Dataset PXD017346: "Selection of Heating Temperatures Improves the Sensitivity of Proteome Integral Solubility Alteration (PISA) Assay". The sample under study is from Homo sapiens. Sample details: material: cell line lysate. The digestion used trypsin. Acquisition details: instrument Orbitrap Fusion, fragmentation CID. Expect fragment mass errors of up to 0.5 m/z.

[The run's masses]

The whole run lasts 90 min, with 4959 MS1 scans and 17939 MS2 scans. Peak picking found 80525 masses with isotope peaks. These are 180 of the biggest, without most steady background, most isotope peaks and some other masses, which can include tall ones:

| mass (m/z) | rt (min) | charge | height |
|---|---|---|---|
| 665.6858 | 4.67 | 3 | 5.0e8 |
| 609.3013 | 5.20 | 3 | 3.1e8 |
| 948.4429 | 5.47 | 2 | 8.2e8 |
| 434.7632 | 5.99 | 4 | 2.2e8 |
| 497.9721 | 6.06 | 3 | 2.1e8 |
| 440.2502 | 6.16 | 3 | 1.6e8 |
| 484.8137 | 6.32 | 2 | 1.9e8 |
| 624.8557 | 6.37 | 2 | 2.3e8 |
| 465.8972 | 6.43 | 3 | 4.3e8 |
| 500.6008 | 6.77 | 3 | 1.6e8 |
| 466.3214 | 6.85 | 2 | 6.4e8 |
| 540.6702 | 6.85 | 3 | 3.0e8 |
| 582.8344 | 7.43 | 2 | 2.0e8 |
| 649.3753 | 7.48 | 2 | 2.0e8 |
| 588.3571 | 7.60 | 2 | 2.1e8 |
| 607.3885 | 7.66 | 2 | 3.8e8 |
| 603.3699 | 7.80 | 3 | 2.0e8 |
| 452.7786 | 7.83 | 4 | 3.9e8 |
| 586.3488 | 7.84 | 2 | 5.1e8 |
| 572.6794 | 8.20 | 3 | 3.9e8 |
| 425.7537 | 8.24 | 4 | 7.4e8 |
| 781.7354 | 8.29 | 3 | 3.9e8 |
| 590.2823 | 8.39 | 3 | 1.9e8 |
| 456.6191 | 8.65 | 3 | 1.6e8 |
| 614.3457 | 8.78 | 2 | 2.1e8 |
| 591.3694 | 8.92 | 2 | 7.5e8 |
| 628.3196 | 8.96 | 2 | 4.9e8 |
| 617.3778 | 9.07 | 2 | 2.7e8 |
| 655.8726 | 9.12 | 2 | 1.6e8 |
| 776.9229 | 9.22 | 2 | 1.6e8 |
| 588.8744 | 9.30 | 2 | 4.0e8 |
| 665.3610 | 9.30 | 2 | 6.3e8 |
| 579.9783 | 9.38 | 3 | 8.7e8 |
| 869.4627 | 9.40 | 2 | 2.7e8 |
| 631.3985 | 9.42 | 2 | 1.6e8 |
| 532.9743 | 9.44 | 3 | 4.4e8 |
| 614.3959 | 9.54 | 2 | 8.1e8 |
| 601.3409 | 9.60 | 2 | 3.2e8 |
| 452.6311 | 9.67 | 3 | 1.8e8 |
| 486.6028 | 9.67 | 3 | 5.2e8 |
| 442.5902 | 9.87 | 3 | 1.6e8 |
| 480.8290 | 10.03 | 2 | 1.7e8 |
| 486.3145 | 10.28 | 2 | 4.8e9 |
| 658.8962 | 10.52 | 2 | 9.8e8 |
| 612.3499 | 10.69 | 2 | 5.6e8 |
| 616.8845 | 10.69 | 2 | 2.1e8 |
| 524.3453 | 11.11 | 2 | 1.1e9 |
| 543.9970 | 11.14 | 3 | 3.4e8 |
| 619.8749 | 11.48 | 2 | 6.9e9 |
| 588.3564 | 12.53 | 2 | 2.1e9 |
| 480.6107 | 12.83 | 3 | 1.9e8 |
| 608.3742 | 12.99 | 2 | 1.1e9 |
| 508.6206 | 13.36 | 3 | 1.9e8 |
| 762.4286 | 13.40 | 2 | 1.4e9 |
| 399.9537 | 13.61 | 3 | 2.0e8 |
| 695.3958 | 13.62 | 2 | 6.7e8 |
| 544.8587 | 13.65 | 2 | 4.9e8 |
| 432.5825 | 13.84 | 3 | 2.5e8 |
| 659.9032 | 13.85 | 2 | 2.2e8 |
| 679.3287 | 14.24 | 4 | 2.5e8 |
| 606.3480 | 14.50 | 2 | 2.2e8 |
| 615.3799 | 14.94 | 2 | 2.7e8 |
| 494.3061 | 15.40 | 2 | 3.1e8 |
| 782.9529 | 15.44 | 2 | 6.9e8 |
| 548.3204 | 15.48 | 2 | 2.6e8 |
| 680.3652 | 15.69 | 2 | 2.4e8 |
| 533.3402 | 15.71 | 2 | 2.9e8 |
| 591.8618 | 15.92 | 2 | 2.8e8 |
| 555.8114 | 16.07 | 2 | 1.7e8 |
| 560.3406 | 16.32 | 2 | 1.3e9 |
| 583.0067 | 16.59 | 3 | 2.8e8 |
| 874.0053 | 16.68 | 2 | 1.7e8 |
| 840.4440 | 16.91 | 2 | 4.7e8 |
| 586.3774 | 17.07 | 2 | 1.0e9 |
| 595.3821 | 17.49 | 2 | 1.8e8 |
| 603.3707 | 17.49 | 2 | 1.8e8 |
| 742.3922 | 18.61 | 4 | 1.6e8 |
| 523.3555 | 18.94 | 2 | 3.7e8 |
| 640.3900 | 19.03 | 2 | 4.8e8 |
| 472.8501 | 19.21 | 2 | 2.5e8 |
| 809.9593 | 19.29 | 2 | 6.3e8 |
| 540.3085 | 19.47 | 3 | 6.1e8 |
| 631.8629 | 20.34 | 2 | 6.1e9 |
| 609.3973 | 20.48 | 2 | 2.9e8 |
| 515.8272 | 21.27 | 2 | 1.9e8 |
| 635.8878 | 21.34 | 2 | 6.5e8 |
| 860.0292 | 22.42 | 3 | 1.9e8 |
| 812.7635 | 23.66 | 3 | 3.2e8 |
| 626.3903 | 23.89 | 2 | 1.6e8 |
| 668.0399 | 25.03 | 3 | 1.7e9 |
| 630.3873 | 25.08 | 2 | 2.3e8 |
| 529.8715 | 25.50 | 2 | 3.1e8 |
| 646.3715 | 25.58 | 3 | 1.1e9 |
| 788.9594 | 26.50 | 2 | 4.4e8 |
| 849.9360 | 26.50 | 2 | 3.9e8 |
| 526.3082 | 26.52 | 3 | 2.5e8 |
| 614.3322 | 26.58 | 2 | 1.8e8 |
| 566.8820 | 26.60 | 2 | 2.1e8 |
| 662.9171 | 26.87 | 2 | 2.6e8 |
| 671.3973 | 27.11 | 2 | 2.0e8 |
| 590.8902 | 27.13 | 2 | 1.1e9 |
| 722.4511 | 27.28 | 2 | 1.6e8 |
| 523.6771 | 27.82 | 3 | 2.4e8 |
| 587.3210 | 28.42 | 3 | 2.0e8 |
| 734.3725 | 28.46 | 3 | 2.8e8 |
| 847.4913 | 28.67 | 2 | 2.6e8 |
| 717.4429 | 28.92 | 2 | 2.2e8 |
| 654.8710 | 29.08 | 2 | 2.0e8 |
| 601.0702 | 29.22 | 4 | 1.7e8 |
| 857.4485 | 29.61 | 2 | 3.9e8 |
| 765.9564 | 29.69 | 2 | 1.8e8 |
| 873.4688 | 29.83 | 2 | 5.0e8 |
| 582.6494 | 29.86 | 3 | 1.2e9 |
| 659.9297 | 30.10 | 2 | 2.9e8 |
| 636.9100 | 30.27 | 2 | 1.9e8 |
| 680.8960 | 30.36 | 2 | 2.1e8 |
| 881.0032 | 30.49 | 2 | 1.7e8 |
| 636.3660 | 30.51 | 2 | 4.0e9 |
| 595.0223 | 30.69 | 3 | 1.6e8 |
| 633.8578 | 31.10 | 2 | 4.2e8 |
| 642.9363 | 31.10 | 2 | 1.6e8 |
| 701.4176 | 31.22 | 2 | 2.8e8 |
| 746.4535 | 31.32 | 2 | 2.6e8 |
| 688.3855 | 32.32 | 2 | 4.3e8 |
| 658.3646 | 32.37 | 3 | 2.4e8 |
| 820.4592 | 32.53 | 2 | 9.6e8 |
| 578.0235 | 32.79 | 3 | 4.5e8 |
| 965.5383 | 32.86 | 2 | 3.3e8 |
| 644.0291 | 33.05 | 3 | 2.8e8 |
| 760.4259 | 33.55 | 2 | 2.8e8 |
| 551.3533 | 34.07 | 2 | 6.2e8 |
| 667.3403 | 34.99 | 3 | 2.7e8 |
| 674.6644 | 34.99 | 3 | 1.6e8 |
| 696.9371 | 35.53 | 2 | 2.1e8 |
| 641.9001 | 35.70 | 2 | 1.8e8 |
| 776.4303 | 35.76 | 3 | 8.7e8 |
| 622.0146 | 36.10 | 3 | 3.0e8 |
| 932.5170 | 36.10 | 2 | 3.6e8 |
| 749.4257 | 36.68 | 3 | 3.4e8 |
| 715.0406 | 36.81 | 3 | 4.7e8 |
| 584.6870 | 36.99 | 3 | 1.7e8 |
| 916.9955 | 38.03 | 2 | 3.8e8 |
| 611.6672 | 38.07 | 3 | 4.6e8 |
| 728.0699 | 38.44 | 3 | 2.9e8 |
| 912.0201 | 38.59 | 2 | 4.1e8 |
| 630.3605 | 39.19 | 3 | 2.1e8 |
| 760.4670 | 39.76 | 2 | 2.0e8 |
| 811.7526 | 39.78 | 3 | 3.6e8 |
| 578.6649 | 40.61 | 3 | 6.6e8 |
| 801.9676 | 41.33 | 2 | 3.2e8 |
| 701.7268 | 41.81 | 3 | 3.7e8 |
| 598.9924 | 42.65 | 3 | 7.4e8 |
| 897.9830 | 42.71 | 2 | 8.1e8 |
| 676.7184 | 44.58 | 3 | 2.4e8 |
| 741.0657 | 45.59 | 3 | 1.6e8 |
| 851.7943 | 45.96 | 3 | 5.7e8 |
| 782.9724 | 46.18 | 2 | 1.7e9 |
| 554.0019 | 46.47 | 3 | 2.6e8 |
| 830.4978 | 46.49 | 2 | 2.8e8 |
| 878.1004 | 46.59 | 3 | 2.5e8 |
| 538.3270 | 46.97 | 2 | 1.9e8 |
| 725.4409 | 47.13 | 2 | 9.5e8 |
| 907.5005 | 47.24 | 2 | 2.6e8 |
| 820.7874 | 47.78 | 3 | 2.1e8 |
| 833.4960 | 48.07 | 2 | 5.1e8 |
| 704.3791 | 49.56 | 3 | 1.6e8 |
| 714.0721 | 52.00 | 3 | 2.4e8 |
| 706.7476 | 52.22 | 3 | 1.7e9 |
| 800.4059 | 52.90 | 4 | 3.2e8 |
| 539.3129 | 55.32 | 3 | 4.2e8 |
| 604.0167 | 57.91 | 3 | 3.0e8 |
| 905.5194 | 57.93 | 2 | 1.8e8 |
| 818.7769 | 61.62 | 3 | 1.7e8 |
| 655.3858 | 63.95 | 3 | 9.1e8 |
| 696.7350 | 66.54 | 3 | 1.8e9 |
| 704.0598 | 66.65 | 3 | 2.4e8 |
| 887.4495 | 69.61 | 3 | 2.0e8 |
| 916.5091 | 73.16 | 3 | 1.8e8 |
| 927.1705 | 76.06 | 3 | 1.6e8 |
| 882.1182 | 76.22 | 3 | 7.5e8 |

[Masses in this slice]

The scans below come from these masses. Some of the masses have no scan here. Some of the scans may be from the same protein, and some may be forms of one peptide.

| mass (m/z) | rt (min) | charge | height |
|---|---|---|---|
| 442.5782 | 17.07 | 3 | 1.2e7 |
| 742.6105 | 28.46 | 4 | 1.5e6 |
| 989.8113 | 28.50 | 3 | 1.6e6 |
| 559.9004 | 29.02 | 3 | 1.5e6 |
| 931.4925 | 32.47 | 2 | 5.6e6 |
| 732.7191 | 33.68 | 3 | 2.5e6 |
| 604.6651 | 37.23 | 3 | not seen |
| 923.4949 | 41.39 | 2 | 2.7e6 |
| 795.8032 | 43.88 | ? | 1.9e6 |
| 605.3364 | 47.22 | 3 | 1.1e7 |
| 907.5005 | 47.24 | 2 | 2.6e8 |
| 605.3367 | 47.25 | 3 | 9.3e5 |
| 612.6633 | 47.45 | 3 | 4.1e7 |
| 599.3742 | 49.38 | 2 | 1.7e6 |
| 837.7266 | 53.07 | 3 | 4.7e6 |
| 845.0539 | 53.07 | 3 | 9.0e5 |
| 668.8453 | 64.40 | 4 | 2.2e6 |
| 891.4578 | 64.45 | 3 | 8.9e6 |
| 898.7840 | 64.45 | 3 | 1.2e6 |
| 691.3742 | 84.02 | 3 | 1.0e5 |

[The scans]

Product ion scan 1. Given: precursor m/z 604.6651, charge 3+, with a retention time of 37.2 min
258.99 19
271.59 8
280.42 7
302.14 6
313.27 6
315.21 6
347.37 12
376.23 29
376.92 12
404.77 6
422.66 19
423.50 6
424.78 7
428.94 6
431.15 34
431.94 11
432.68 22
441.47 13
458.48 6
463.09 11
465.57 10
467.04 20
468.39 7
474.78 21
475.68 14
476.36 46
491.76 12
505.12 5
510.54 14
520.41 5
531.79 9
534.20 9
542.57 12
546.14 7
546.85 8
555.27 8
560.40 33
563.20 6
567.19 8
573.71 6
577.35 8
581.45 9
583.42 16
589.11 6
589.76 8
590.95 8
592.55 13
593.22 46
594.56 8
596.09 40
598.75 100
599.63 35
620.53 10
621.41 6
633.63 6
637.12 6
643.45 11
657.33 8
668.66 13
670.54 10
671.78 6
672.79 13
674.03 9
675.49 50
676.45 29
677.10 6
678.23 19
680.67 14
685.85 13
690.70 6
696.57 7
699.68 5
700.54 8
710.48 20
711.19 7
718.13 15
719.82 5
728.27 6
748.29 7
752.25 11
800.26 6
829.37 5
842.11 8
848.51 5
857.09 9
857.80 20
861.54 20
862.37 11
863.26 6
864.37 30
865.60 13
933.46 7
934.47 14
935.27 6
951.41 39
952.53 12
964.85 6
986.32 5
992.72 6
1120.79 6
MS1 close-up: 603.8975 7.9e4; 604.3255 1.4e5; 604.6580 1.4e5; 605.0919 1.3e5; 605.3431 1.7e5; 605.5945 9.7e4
Best hit: (+229.16)-M(+15.99)FIGGLSWDTT(-18.01)K(+229.16)
Certainty: 0.55
Alternative assignments: (+229.16)-M(+15.99)FIGGLSWDT(-18.01)TK(+229.16) (confidence 0.35)
Too few site-determining ions to place the modification firmly.
From: Heterogeneous nuclear ribonucleoprotein D0 (HNRNPD, Q14103)
Explained peaks, taking the likeliest candidate: 376.23 y1, 431.15 y5++, 432.68 b6++, 474.78 y6++, 476.36 b7++, 531.79 y7++, 560.40 y3, 598.75 parent-H2O+++, 657.33 y4-H2O, 675.49 y4, 676.45 y4 13C, 861.54 y5, 862.37 y5 13C, 864.37 b6, 951.41 b7, 952.53 b7 13C

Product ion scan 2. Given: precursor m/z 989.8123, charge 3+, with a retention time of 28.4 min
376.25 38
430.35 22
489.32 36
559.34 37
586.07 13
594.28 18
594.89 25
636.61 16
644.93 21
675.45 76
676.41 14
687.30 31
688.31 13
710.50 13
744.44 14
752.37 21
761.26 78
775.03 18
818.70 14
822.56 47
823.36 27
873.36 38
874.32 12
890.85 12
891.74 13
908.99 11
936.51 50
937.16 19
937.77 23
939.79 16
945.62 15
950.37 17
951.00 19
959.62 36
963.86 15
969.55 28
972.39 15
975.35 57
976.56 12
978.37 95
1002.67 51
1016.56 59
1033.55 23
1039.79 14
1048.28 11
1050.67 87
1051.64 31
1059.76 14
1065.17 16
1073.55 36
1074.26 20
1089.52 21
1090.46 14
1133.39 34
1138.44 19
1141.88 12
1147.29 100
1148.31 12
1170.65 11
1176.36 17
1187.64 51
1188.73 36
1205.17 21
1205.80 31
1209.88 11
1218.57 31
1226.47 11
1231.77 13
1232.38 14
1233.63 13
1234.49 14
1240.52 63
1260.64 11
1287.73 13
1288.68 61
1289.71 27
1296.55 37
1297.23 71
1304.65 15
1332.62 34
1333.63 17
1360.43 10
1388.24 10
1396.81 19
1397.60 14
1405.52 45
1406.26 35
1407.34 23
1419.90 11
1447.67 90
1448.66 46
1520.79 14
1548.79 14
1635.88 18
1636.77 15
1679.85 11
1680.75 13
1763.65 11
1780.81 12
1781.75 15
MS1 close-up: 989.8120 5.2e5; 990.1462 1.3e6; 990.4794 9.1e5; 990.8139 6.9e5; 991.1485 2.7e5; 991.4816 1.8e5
Best hit: (+229.16)-EAEGAGEESSGVDTMTHNNFWLK(+229.16)
Certainty: 0.99
From: Sorting nexin-4 (SNX4, O95219)
Explained peaks: 376.25 y1, 430.35 b2, 489.32 y2, 559.34 b3, 594.28 y7++, 644.93 y8++, 675.45 y3, 676.41 y3 13C, 687.30 b5, 688.31 b5 13C, 710.50 y9++, 744.44 b6, 775.03 b14++, 818.70 y11++, 822.56 y4, 823.36 y4 13C, 873.36 b7, 874.32 b7 13C, 890.85 b16++, 936.51 y5, 950.37 b17-H2O++, 959.62 b17++, 1016.56 b18++, 1033.55 y6-NH3, 1048.28 y16++, 1050.67 y6, 1051.64 y6 13C, 1073.55 b19++, 1089.52 b9, 1090.46 b9 13C, 1147.29 b20++, 1170.65 y7-NH3, 1187.64 y7, 1188.73 y7 13C, 1205.17 y20++, 1240.52 b21++, 1287.73 b22-H2O++, 1288.68 y8, 1289.71 y8 13C, 1296.55 b22++, 1332.62 b12, 1333.63 b12 13C, 1447.67 b13, 1448.66 b13 13C, 1520.79 y10, 1548.79 b14, 1635.88 y11, 1636.77 y11 13C, 1679.85 b15, 1680.75 b15 13C, 1780.81 b16, 1781.75 b16 13C

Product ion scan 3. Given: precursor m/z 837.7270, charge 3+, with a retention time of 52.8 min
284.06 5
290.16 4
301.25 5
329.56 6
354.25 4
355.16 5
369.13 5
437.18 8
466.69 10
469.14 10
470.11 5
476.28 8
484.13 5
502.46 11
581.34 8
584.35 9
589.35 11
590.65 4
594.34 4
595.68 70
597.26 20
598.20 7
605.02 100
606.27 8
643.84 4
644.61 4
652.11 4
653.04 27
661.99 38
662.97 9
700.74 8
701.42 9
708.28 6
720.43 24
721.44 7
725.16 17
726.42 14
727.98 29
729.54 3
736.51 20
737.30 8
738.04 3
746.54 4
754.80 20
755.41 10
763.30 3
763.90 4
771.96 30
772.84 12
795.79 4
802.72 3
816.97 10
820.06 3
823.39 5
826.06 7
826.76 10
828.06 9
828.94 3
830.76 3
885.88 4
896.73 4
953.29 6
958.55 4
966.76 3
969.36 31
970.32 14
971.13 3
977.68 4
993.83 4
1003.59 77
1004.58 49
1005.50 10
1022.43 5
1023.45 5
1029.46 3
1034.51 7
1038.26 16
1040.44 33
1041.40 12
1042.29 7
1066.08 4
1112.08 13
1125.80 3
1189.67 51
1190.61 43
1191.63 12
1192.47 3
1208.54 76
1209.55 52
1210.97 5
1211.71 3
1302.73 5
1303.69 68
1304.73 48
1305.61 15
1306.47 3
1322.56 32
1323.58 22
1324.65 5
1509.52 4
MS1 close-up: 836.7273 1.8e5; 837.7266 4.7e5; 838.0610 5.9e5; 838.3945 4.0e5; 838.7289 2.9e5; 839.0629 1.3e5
Best hit: (+229.16)-VFLMDPAWNPAAEDQC(+57.02)FDR
Certainty: 0.99
From: Helicase-like transcription factor (HLTF, Q14527)
Explained peaks: 290.16 y2, 301.25 a1, 437.18 y3, 476.28 b2, 502.46 b7++, 589.35 b3, 597.26 y4, 598.20 y4 13C, 605.02 y10++, 661.99 y11++, 700.74 b10++, 708.28 y5-NH3, 720.43 b4, 721.44 b4 13C, 736.51 b11++, 754.80 y12++, 771.96 b12++, 969.36 y7, 970.32 y7 13C, 1003.59 b7, 1004.58 b7 13C, 1022.43 y8-H2O, 1038.26 b16++, 1040.44 y8, 1041.40 y8 13C, 1189.67 b8, 1190.61 b8 13C, 1208.54 y10, 1209.55 y10 13C, 1303.69 b9, 1304.73 b9 13C, 1322.56 y11, 1323.58 y11 13C

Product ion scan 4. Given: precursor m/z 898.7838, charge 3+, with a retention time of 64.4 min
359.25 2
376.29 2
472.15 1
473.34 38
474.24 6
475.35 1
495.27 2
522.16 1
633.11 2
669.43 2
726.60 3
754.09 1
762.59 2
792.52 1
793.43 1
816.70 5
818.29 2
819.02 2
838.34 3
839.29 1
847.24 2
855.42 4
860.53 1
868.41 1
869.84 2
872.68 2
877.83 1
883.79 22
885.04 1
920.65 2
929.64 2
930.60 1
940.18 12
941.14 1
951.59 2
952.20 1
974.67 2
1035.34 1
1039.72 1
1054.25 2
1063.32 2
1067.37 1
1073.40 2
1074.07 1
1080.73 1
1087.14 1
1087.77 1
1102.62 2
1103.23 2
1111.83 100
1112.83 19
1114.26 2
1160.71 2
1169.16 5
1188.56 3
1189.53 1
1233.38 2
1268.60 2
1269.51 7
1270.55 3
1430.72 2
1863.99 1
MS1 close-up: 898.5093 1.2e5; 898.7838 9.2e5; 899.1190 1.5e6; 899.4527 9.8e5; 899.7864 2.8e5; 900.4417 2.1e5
Best hit: unknown

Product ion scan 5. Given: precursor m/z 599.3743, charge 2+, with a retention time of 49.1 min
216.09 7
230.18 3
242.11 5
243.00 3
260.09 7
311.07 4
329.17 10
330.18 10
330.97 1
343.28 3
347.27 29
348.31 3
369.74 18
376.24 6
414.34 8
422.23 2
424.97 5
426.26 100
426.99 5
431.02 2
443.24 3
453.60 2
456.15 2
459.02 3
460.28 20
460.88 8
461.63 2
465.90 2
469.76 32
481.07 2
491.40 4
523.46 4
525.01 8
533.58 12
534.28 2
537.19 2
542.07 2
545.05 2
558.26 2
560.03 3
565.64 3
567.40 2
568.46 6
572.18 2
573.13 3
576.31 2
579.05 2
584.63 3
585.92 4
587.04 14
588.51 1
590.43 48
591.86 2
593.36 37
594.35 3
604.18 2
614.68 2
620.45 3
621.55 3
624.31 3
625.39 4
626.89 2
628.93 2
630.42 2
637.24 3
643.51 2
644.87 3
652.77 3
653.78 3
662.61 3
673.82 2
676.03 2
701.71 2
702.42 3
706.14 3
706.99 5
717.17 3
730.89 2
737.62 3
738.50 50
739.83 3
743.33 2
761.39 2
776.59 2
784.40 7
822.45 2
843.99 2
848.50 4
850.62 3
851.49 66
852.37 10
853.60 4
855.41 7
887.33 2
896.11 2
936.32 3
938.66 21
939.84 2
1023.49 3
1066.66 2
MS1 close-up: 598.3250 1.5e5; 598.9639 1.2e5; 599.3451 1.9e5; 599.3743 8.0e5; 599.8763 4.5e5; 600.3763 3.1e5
Best hit: (+229.16)-LAPNIISQL
Certainty: 0.99
From: Peroxiredoxin-5, mitochondrial (PRDX5, P30044)
Explained peaks: 242.11 y2-H2O, 260.09 y2, 329.17 y3-H2O, 343.28 b1, 347.27 y3, 414.34 b2, 443.24 y4-NH3, 460.28 y4, 590.43 parent-H2O++, 625.39 b4, 738.50 b5, 784.40 y7, 851.49 b6, 852.37 b6 13C, 855.41 y8, 938.66 b7, 939.84 b7 13C

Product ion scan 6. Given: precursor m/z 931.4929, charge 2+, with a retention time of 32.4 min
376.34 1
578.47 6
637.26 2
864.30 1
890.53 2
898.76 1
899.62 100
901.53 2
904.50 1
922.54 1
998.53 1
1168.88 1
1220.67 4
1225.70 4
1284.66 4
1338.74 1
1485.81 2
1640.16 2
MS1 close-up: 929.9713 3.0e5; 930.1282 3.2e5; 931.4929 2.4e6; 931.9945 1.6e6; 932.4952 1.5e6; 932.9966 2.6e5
Best hit: (+229.16)-M(+15.99)FIGGLSW(+31.99)DTTK(+229.16)
Certainty: 0.40
From: Heterogeneous nuclear ribonucleoprotein D0 (HNRNPD, Q14103), if the peptide is right
Explained peaks: 376.34 y1, 578.47 y3, 1225.70 y9, 1284.66 b9

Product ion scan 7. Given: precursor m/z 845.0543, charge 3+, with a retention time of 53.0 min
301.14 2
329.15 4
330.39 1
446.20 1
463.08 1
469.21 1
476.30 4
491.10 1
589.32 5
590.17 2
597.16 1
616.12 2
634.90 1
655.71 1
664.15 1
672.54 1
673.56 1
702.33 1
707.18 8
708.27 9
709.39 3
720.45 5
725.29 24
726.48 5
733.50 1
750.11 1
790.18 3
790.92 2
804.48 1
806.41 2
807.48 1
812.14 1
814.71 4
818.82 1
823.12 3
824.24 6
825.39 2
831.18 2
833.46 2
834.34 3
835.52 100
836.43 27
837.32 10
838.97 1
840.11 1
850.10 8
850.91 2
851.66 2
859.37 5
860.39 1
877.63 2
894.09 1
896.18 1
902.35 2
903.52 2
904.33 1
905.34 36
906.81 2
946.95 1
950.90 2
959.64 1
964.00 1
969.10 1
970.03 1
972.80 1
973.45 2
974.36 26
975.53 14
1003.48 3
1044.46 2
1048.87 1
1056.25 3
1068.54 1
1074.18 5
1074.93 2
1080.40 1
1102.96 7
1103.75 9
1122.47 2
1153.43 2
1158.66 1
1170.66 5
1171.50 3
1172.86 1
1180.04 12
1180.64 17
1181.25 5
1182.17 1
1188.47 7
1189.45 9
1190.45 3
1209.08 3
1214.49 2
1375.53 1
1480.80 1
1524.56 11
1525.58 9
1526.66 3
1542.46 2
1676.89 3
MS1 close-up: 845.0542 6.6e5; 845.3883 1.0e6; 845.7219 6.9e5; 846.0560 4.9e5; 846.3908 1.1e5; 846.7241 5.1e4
Relative to scan 3, this peptide measures about 21.98 Da heavier. Recurring here: that scan's b2, b3, b4, b7 and b8. Moved by the same mass, divided by the ion's charge: that scan's y10++ to 616.12.
Best hit: (+229.16)-VFLMDPAWNPAAEDQC(+57.02)FDR plus a sodium ion in place of a proton (+21.982 Da), site not determined
Certainty: 0.90
From: Helicase-like transcription factor (HLTF, Q14527)
Explained peaks: 329.15 b1, 476.30 b2, 589.32 b3, 590.17 b3 13C, 616.12 y10++, 707.18 y5-H2O, 708.27 y5-NH3, 709.39 y5-NH3 13C, 720.45 b4, 725.29 y5, 726.48 y5 13C, 835.52 b5, 850.10 y14++, 905.34 b14++, 974.36 y7-NH3, 975.53 y7-NH3 13C, 1003.48 b7, 1044.46 y8-H2O, 1102.96 y18++, 1180.04 b18++, 1189.45 b8, 1190.45 b8 13C

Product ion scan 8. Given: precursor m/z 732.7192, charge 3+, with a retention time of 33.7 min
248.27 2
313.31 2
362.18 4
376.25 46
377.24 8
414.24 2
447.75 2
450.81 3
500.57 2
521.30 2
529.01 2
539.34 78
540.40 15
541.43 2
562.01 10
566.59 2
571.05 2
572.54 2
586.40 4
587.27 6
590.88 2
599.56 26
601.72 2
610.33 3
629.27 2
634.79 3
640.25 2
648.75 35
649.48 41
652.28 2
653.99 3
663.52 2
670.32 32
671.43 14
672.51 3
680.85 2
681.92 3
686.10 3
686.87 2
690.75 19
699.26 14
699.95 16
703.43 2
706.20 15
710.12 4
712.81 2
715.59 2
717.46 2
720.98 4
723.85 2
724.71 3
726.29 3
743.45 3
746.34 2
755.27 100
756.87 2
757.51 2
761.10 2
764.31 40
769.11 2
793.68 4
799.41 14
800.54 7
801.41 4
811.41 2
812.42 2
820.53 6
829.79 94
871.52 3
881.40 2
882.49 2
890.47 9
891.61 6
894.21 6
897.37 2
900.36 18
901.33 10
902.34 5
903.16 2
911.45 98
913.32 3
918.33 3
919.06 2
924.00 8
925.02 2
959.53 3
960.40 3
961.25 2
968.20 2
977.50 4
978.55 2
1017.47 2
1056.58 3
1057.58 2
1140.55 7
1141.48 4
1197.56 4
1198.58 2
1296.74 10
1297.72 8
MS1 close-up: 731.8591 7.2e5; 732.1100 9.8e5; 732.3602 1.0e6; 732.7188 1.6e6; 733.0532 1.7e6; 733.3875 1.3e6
Best hit: (+229.16)-LASQNFSYGVTEMYK(+229.16)
Certainty: 0.99
From: L-2-hydroxyglutarate dehydrogenase, mitochondrial (L2HGDH, Q9H9P8)
Explained peaks: 376.25 y1, 377.24 y1 13C, 450.81 y5++, 521.30 y2-H2O, 539.34 y2, 540.40 y2 13C, 562.01 b8-H2O++, 599.56 b9++, 610.33 y8++, 648.75 b10++, 653.99 y9++, 670.32 y3, 671.43 y3 13C, 690.75 b11-H2O++ or b11-NH3++, 699.26 b11++, 743.45 b5, 764.31 b12++, 799.41 y4, 800.54 y4 13C, 829.79 b13++, 882.49 y5-H2O, 890.47 b6, 891.61 b6 13C, 900.36 y5, 901.33 y5 13C, 959.53 b7-H2O, 977.50 b7, 978.55 b7 13C, 1056.58 y7, 1057.58 y7 13C, 1140.55 b8, 1141.48 b8 13C, 1197.56 b9, 1198.58 b9 13C, 1296.74 b10, 1297.72 b10 13C

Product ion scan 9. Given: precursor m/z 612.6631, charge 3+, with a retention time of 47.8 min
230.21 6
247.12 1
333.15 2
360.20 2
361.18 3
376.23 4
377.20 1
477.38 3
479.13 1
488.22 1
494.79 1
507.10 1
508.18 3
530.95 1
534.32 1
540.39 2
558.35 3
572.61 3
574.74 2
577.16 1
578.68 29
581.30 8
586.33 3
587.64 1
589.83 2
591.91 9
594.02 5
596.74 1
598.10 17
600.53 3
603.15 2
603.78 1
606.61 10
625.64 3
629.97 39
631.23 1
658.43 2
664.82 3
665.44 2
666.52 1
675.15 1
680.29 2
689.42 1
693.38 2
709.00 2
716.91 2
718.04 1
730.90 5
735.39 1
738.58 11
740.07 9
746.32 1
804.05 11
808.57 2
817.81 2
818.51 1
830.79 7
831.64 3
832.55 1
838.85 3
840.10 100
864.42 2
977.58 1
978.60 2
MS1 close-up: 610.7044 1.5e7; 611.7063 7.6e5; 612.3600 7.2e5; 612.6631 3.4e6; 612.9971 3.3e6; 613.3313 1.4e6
Best hit: (+229.16)-MFIGGLSWDTTK(+229.16) plus a sodium ion in place of a proton (+21.982 Da), site not determined
Certainty: 0.90
From: Heterogeneous nuclear ribonucleoprotein D0 (HNRNPD, Q14103)
Explained peaks: 361.18 b1, 376.23 y1, 377.20 y1 13C, 477.38 y2, 508.18 b2, 578.68 y3, 606.61 parent-H2O+++, 629.97 b9++, 664.82 y10++, 730.90 b11++, 738.58 y11++

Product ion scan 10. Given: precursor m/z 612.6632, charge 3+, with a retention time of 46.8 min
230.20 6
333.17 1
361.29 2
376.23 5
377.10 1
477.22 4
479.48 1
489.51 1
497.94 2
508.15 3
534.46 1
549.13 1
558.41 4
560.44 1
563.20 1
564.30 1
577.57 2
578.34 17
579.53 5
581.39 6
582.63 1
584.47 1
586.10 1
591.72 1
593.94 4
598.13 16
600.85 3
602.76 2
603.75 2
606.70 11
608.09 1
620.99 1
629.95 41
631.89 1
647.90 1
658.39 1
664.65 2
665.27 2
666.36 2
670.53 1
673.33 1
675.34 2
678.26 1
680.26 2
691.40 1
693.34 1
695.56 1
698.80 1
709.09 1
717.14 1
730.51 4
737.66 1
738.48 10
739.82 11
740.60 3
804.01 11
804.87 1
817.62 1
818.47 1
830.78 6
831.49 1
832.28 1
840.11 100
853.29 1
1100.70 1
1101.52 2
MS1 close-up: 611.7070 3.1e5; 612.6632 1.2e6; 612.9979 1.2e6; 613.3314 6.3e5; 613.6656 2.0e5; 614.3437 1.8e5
The same precursor as scan 9. Recurring here: scan 9's b1, b2, b9++, y1, y2, y3, y10++ and y11++.
Best hit: (+229.16)-MFIGGLSWDTTK(+229.16) and a sodium ion in place of a proton (+21.982 Da), position not fixed by the fragments
Certainty: 0.90
From: Heterogeneous nuclear ribonucleoprotein D0 (HNRNPD, Q14103)
Explained peaks: 361.29 b1, 376.23 y1, 377.10 y1 13C, 477.22 y2, 508.15 b2, 578.34 y3, 579.53 y3 13C, 606.70 parent-H2O+++, 629.95 b9++, 665.27 y10++, 738.48 y11++, 1101.52 y7

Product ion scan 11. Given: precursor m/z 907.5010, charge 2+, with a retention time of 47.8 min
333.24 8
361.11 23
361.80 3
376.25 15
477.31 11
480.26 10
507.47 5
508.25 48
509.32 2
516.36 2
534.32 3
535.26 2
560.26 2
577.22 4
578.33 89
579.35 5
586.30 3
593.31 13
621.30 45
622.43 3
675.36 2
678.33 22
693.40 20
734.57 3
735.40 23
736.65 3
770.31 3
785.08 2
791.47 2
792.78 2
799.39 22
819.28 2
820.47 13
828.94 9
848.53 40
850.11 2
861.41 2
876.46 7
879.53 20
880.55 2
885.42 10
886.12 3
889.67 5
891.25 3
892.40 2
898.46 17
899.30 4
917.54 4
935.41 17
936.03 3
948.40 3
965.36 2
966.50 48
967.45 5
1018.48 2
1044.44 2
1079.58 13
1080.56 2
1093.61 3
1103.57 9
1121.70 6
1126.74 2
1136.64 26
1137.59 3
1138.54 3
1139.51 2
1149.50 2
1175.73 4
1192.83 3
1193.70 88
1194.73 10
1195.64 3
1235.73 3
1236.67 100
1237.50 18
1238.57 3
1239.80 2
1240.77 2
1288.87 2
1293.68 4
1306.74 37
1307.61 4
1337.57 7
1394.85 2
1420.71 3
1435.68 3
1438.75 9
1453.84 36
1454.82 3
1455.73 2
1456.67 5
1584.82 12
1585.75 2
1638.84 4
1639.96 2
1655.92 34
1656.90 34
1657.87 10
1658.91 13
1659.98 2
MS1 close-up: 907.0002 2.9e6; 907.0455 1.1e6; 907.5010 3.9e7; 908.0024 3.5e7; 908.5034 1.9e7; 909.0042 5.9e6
Against scan 9, the neutral mass is about 21.98 Da lighter. The peaks in common include scan 9's b1, b2, y1, y2 and y3.
Best hit: (+229.16)-MFIGGLSWDTTK(+229.16)
Certainty: 0.99
From: Heterogeneous nuclear ribonucleoprotein D0 (HNRNPD, Q14103)
Explained peaks: 333.24 a1, 361.11 b1, 376.25 y1, 477.31 y2, 480.26 a2, 508.25 b2, 509.32 b2 13C, 578.33 y3, 579.35 y3 13C, 593.31 a3, 621.30 b3, 622.43 b3 13C, 675.36 y4-H2O, 678.33 b4, 693.40 y4, 735.40 b5, 820.47 a6, 848.53 b6, 861.41 y5-H2O, 879.53 y5, 880.55 y5 13C, 898.46 parent-H2O++, 917.54 b7-H2O, 935.41 b7, 948.40 y6-H2O, 966.50 y6, 967.45 y6 13C, 1079.58 y7, 1080.56 y7 13C, 1093.61 a8, 1103.57 b8-H2O, 1121.70 b8, 1136.64 y8, 1137.59 y8 13C, 1193.70 y9, 1194.73 y9 13C, 1236.67 b9, 1237.50 b9 13C, 1306.74 y10, 1307.61 y10 13C, 1337.57 b10, 1420.71 b11-H2O, 1435.68 y11-H2O, 1438.75 b11, 1453.84 y11, 1454.82 y11 13C

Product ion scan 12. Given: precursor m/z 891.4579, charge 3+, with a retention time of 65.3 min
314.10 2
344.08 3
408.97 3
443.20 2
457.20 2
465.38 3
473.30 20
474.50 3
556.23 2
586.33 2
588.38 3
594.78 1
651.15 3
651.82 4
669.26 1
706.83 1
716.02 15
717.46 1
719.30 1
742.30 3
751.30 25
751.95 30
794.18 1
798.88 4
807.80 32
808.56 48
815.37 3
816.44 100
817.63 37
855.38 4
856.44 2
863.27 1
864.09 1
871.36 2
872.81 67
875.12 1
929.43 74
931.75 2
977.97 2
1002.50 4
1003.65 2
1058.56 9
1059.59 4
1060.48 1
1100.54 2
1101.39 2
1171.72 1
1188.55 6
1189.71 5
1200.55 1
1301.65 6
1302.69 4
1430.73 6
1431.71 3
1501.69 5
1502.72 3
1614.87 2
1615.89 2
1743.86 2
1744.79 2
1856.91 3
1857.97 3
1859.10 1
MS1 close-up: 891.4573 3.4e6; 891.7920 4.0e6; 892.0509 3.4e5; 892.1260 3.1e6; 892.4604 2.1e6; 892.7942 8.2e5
Best hit: (+229.16)-EYFGEFGEIEAIELPMDPK(+229.16)
Certainty: 0.99
From: Isoform 3 of Heterogeneous nuclear ribonucleoprotein A/B (HNRNPAB, Q99729-3) (or a close relative)
Explained peaks: 465.38 y6++, 473.30 y2, 474.50 y2 13C, 588.38 y3, 716.02 b10++, 742.30 b11-H2O++, 751.30 b11++, 807.80 b12++ or y12++, 816.44 y5, 817.63 y5 13C, 855.38 b5, 856.44 b5 13C, 872.81 b13++, 929.43 y6, 1058.56 y7, 1188.55 b8, 1189.71 b8 13C, 1301.65 b9, 1302.69 b9 13C, 1430.73 b10, 1431.71 b10 13C, 1501.69 b11, 1502.72 b11 13C, 1614.87 b12, 1615.89 b12 13C, 1743.86 b13, 1744.79 b13 13C, 1856.91 b14, 1857.97 b14 13C

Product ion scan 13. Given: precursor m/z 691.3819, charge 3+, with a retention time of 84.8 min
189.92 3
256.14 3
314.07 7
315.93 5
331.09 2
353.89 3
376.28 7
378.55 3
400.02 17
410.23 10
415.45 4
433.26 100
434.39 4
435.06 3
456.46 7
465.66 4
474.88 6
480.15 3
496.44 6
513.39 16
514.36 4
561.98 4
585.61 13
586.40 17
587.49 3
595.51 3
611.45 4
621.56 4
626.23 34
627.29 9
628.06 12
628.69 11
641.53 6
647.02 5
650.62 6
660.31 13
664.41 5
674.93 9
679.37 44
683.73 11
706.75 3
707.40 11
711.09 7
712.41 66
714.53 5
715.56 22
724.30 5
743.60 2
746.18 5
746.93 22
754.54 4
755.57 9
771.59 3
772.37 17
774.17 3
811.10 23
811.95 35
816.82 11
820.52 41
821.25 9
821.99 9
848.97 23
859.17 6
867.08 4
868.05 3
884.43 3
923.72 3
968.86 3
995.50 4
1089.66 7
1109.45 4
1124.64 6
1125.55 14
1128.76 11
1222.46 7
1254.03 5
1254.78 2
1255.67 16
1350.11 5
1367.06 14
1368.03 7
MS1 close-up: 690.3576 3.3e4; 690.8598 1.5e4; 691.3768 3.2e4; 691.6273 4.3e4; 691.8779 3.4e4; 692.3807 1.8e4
Best hit: unknown

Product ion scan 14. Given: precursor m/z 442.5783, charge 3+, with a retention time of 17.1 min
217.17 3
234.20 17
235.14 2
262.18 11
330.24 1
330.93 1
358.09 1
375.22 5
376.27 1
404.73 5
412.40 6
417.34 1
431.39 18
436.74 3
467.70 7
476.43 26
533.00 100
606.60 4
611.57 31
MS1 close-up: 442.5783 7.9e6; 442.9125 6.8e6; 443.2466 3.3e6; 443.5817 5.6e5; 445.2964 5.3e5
Best hit: NFIQYFHK(+229.16)
Certainty: 0.99
From: Eukaryotic translation initiation factor 3 subunit L (EIF3L, Q9Y262)
Explained peaks: 234.20 a2, 262.18 b2, 375.22 b3, 404.73 y7+++, 412.40 y4++, 436.74 parent-H2O+++, 476.43 y5++, 533.00 y6++, 606.60 y7++

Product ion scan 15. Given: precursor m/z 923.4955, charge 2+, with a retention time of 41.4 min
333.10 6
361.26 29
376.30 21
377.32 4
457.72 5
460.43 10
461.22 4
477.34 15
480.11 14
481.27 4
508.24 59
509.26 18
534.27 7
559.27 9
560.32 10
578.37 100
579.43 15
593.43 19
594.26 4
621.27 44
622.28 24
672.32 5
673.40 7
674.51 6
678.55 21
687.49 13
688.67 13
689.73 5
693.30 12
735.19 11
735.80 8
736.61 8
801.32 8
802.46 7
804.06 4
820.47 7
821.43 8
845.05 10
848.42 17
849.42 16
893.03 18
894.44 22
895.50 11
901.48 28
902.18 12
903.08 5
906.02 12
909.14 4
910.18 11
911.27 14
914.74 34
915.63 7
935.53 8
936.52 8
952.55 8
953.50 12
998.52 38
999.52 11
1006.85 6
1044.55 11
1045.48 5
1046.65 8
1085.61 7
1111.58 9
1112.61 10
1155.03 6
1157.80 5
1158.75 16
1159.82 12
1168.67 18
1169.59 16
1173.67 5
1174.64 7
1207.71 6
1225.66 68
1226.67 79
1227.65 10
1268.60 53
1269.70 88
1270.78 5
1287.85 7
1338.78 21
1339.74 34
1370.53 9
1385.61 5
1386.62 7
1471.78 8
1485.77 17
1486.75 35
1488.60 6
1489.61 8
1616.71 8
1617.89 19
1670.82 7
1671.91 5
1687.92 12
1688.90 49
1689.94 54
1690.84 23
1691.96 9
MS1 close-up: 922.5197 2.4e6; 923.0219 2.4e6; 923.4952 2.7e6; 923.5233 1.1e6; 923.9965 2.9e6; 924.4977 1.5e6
Relative to scan 11, this peptide measures about 31.99 Da heavier. Shared peaks include that scan's b3, b4, b6, b7, y1, y2, y3 and y4. Moved by the same mass: that scan's b9 to 1268.60, y6 to 998.52, y7 to 1111.58, y8 to 1168.67, y9 to 1225.66.
Best hit: (+229.16)-MFIGGLSW(+31.99)DTTK(+229.16)
Certainty: 0.90
From: Heterogeneous nuclear ribonucleoprotein D0 (HNRNPD, Q14103)
Explained peaks: 333.10 a1, 361.26 b1, 376.30 y1, 377.32 y1 13C, 477.34 y2, 508.24 b2, 509.26 b2 13C, 560.32 y3-H2O, 578.37 y3, 579.43 y3 13C, 593.43 a3, 621.27 b3, 622.28 b3 13C, 678.55 b4, 693.30 y4, 820.47 a6, 848.42 b6, 894.44 y5-NH3, 895.50 y5-NH3 13C, 914.74 parent-H2O++, 935.53 b7, 998.52 y6, 999.52 y6 13C, 1111.58 y7, 1168.67 y8, 1169.59 y8 13C, 1207.71 y9-H2O, 1225.66 y9, 1268.60 b9, 1338.78 y10, 1485.77 y11

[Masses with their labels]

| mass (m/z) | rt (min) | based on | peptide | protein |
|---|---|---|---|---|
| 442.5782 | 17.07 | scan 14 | NFIQYFHK(+229.16) | EIF3L |
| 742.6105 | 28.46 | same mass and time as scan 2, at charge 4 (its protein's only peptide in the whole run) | (+229.16)-EAEGAGEESSGVDTMTHNNFWLK(+229.16) | SNX4 (rests on one peptide) |
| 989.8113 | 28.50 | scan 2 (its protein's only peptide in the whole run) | (+229.16)-EAEGAGEESSGVDTMTHNNFWLK(+229.16) | SNX4 (rests on one peptide) |
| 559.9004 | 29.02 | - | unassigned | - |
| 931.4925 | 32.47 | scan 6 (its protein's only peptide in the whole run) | (+229.16)-M(+15.99)FIGGLSW(+31.99)DTTK(+229.16) (only a guess) | HNRNPD, if the peptide is right (rests on one peptide) |
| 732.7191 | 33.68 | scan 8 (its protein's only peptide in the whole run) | (+229.16)-LASQNFSYGVTEMYK(+229.16) | L2HGDH (rests on one peptide) |
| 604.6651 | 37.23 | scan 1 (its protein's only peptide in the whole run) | (+229.16)-M(+15.99)FIGGLSWDTT(-18.01)K(+229.16) (site uncertain) | HNRNPD (rests on one peptide) |
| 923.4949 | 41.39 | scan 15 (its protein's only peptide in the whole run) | (+229.16)-MFIGGLSW(+31.99)DTTK(+229.16) | HNRNPD (rests on one peptide) |
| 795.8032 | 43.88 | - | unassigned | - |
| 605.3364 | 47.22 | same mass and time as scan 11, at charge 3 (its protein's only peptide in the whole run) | (+229.16)-MFIGGLSWDTTK(+229.16) | HNRNPD (rests on one peptide) |
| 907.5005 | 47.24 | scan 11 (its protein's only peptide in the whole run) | (+229.16)-MFIGGLSWDTTK(+229.16) | HNRNPD (rests on one peptide) |
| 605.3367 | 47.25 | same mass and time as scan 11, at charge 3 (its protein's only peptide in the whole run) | (+229.16)-MFIGGLSWDTTK(+229.16) | HNRNPD (rests on one peptide) |
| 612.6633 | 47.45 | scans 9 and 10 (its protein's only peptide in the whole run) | (+229.16)-MFIGGLSWDTTK(+229.16), carrying a sodium ion in place of a proton (+21.982 Da) at an undetermined site | HNRNPD (rests on one peptide) |
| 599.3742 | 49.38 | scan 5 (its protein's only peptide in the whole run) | (+229.16)-LAPNIISQL | PRDX5 (rests on one peptide) |
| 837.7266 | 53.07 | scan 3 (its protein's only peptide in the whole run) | (+229.16)-VFLMDPAWNPAAEDQC(+57.02)FDR | HLTF (rests on one peptide) |
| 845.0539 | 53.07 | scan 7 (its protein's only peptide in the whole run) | (+229.16)-VFLMDPAWNPAAEDQC(+57.02)FDR, carrying a sodium ion in place of a proton (+21.982 Da) at an undetermined site | HLTF (rests on one peptide) |
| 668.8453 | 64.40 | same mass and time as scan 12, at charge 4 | (+229.16)-EYFGEFGEIEAIELPMDPK(+229.16) | HNRNPAB (or a close relative) |
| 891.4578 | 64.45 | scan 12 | (+229.16)-EYFGEFGEIEAIELPMDPK(+229.16) | HNRNPAB (or a close relative) |
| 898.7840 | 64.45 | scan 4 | unassigned | - |
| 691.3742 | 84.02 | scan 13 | unassigned | - |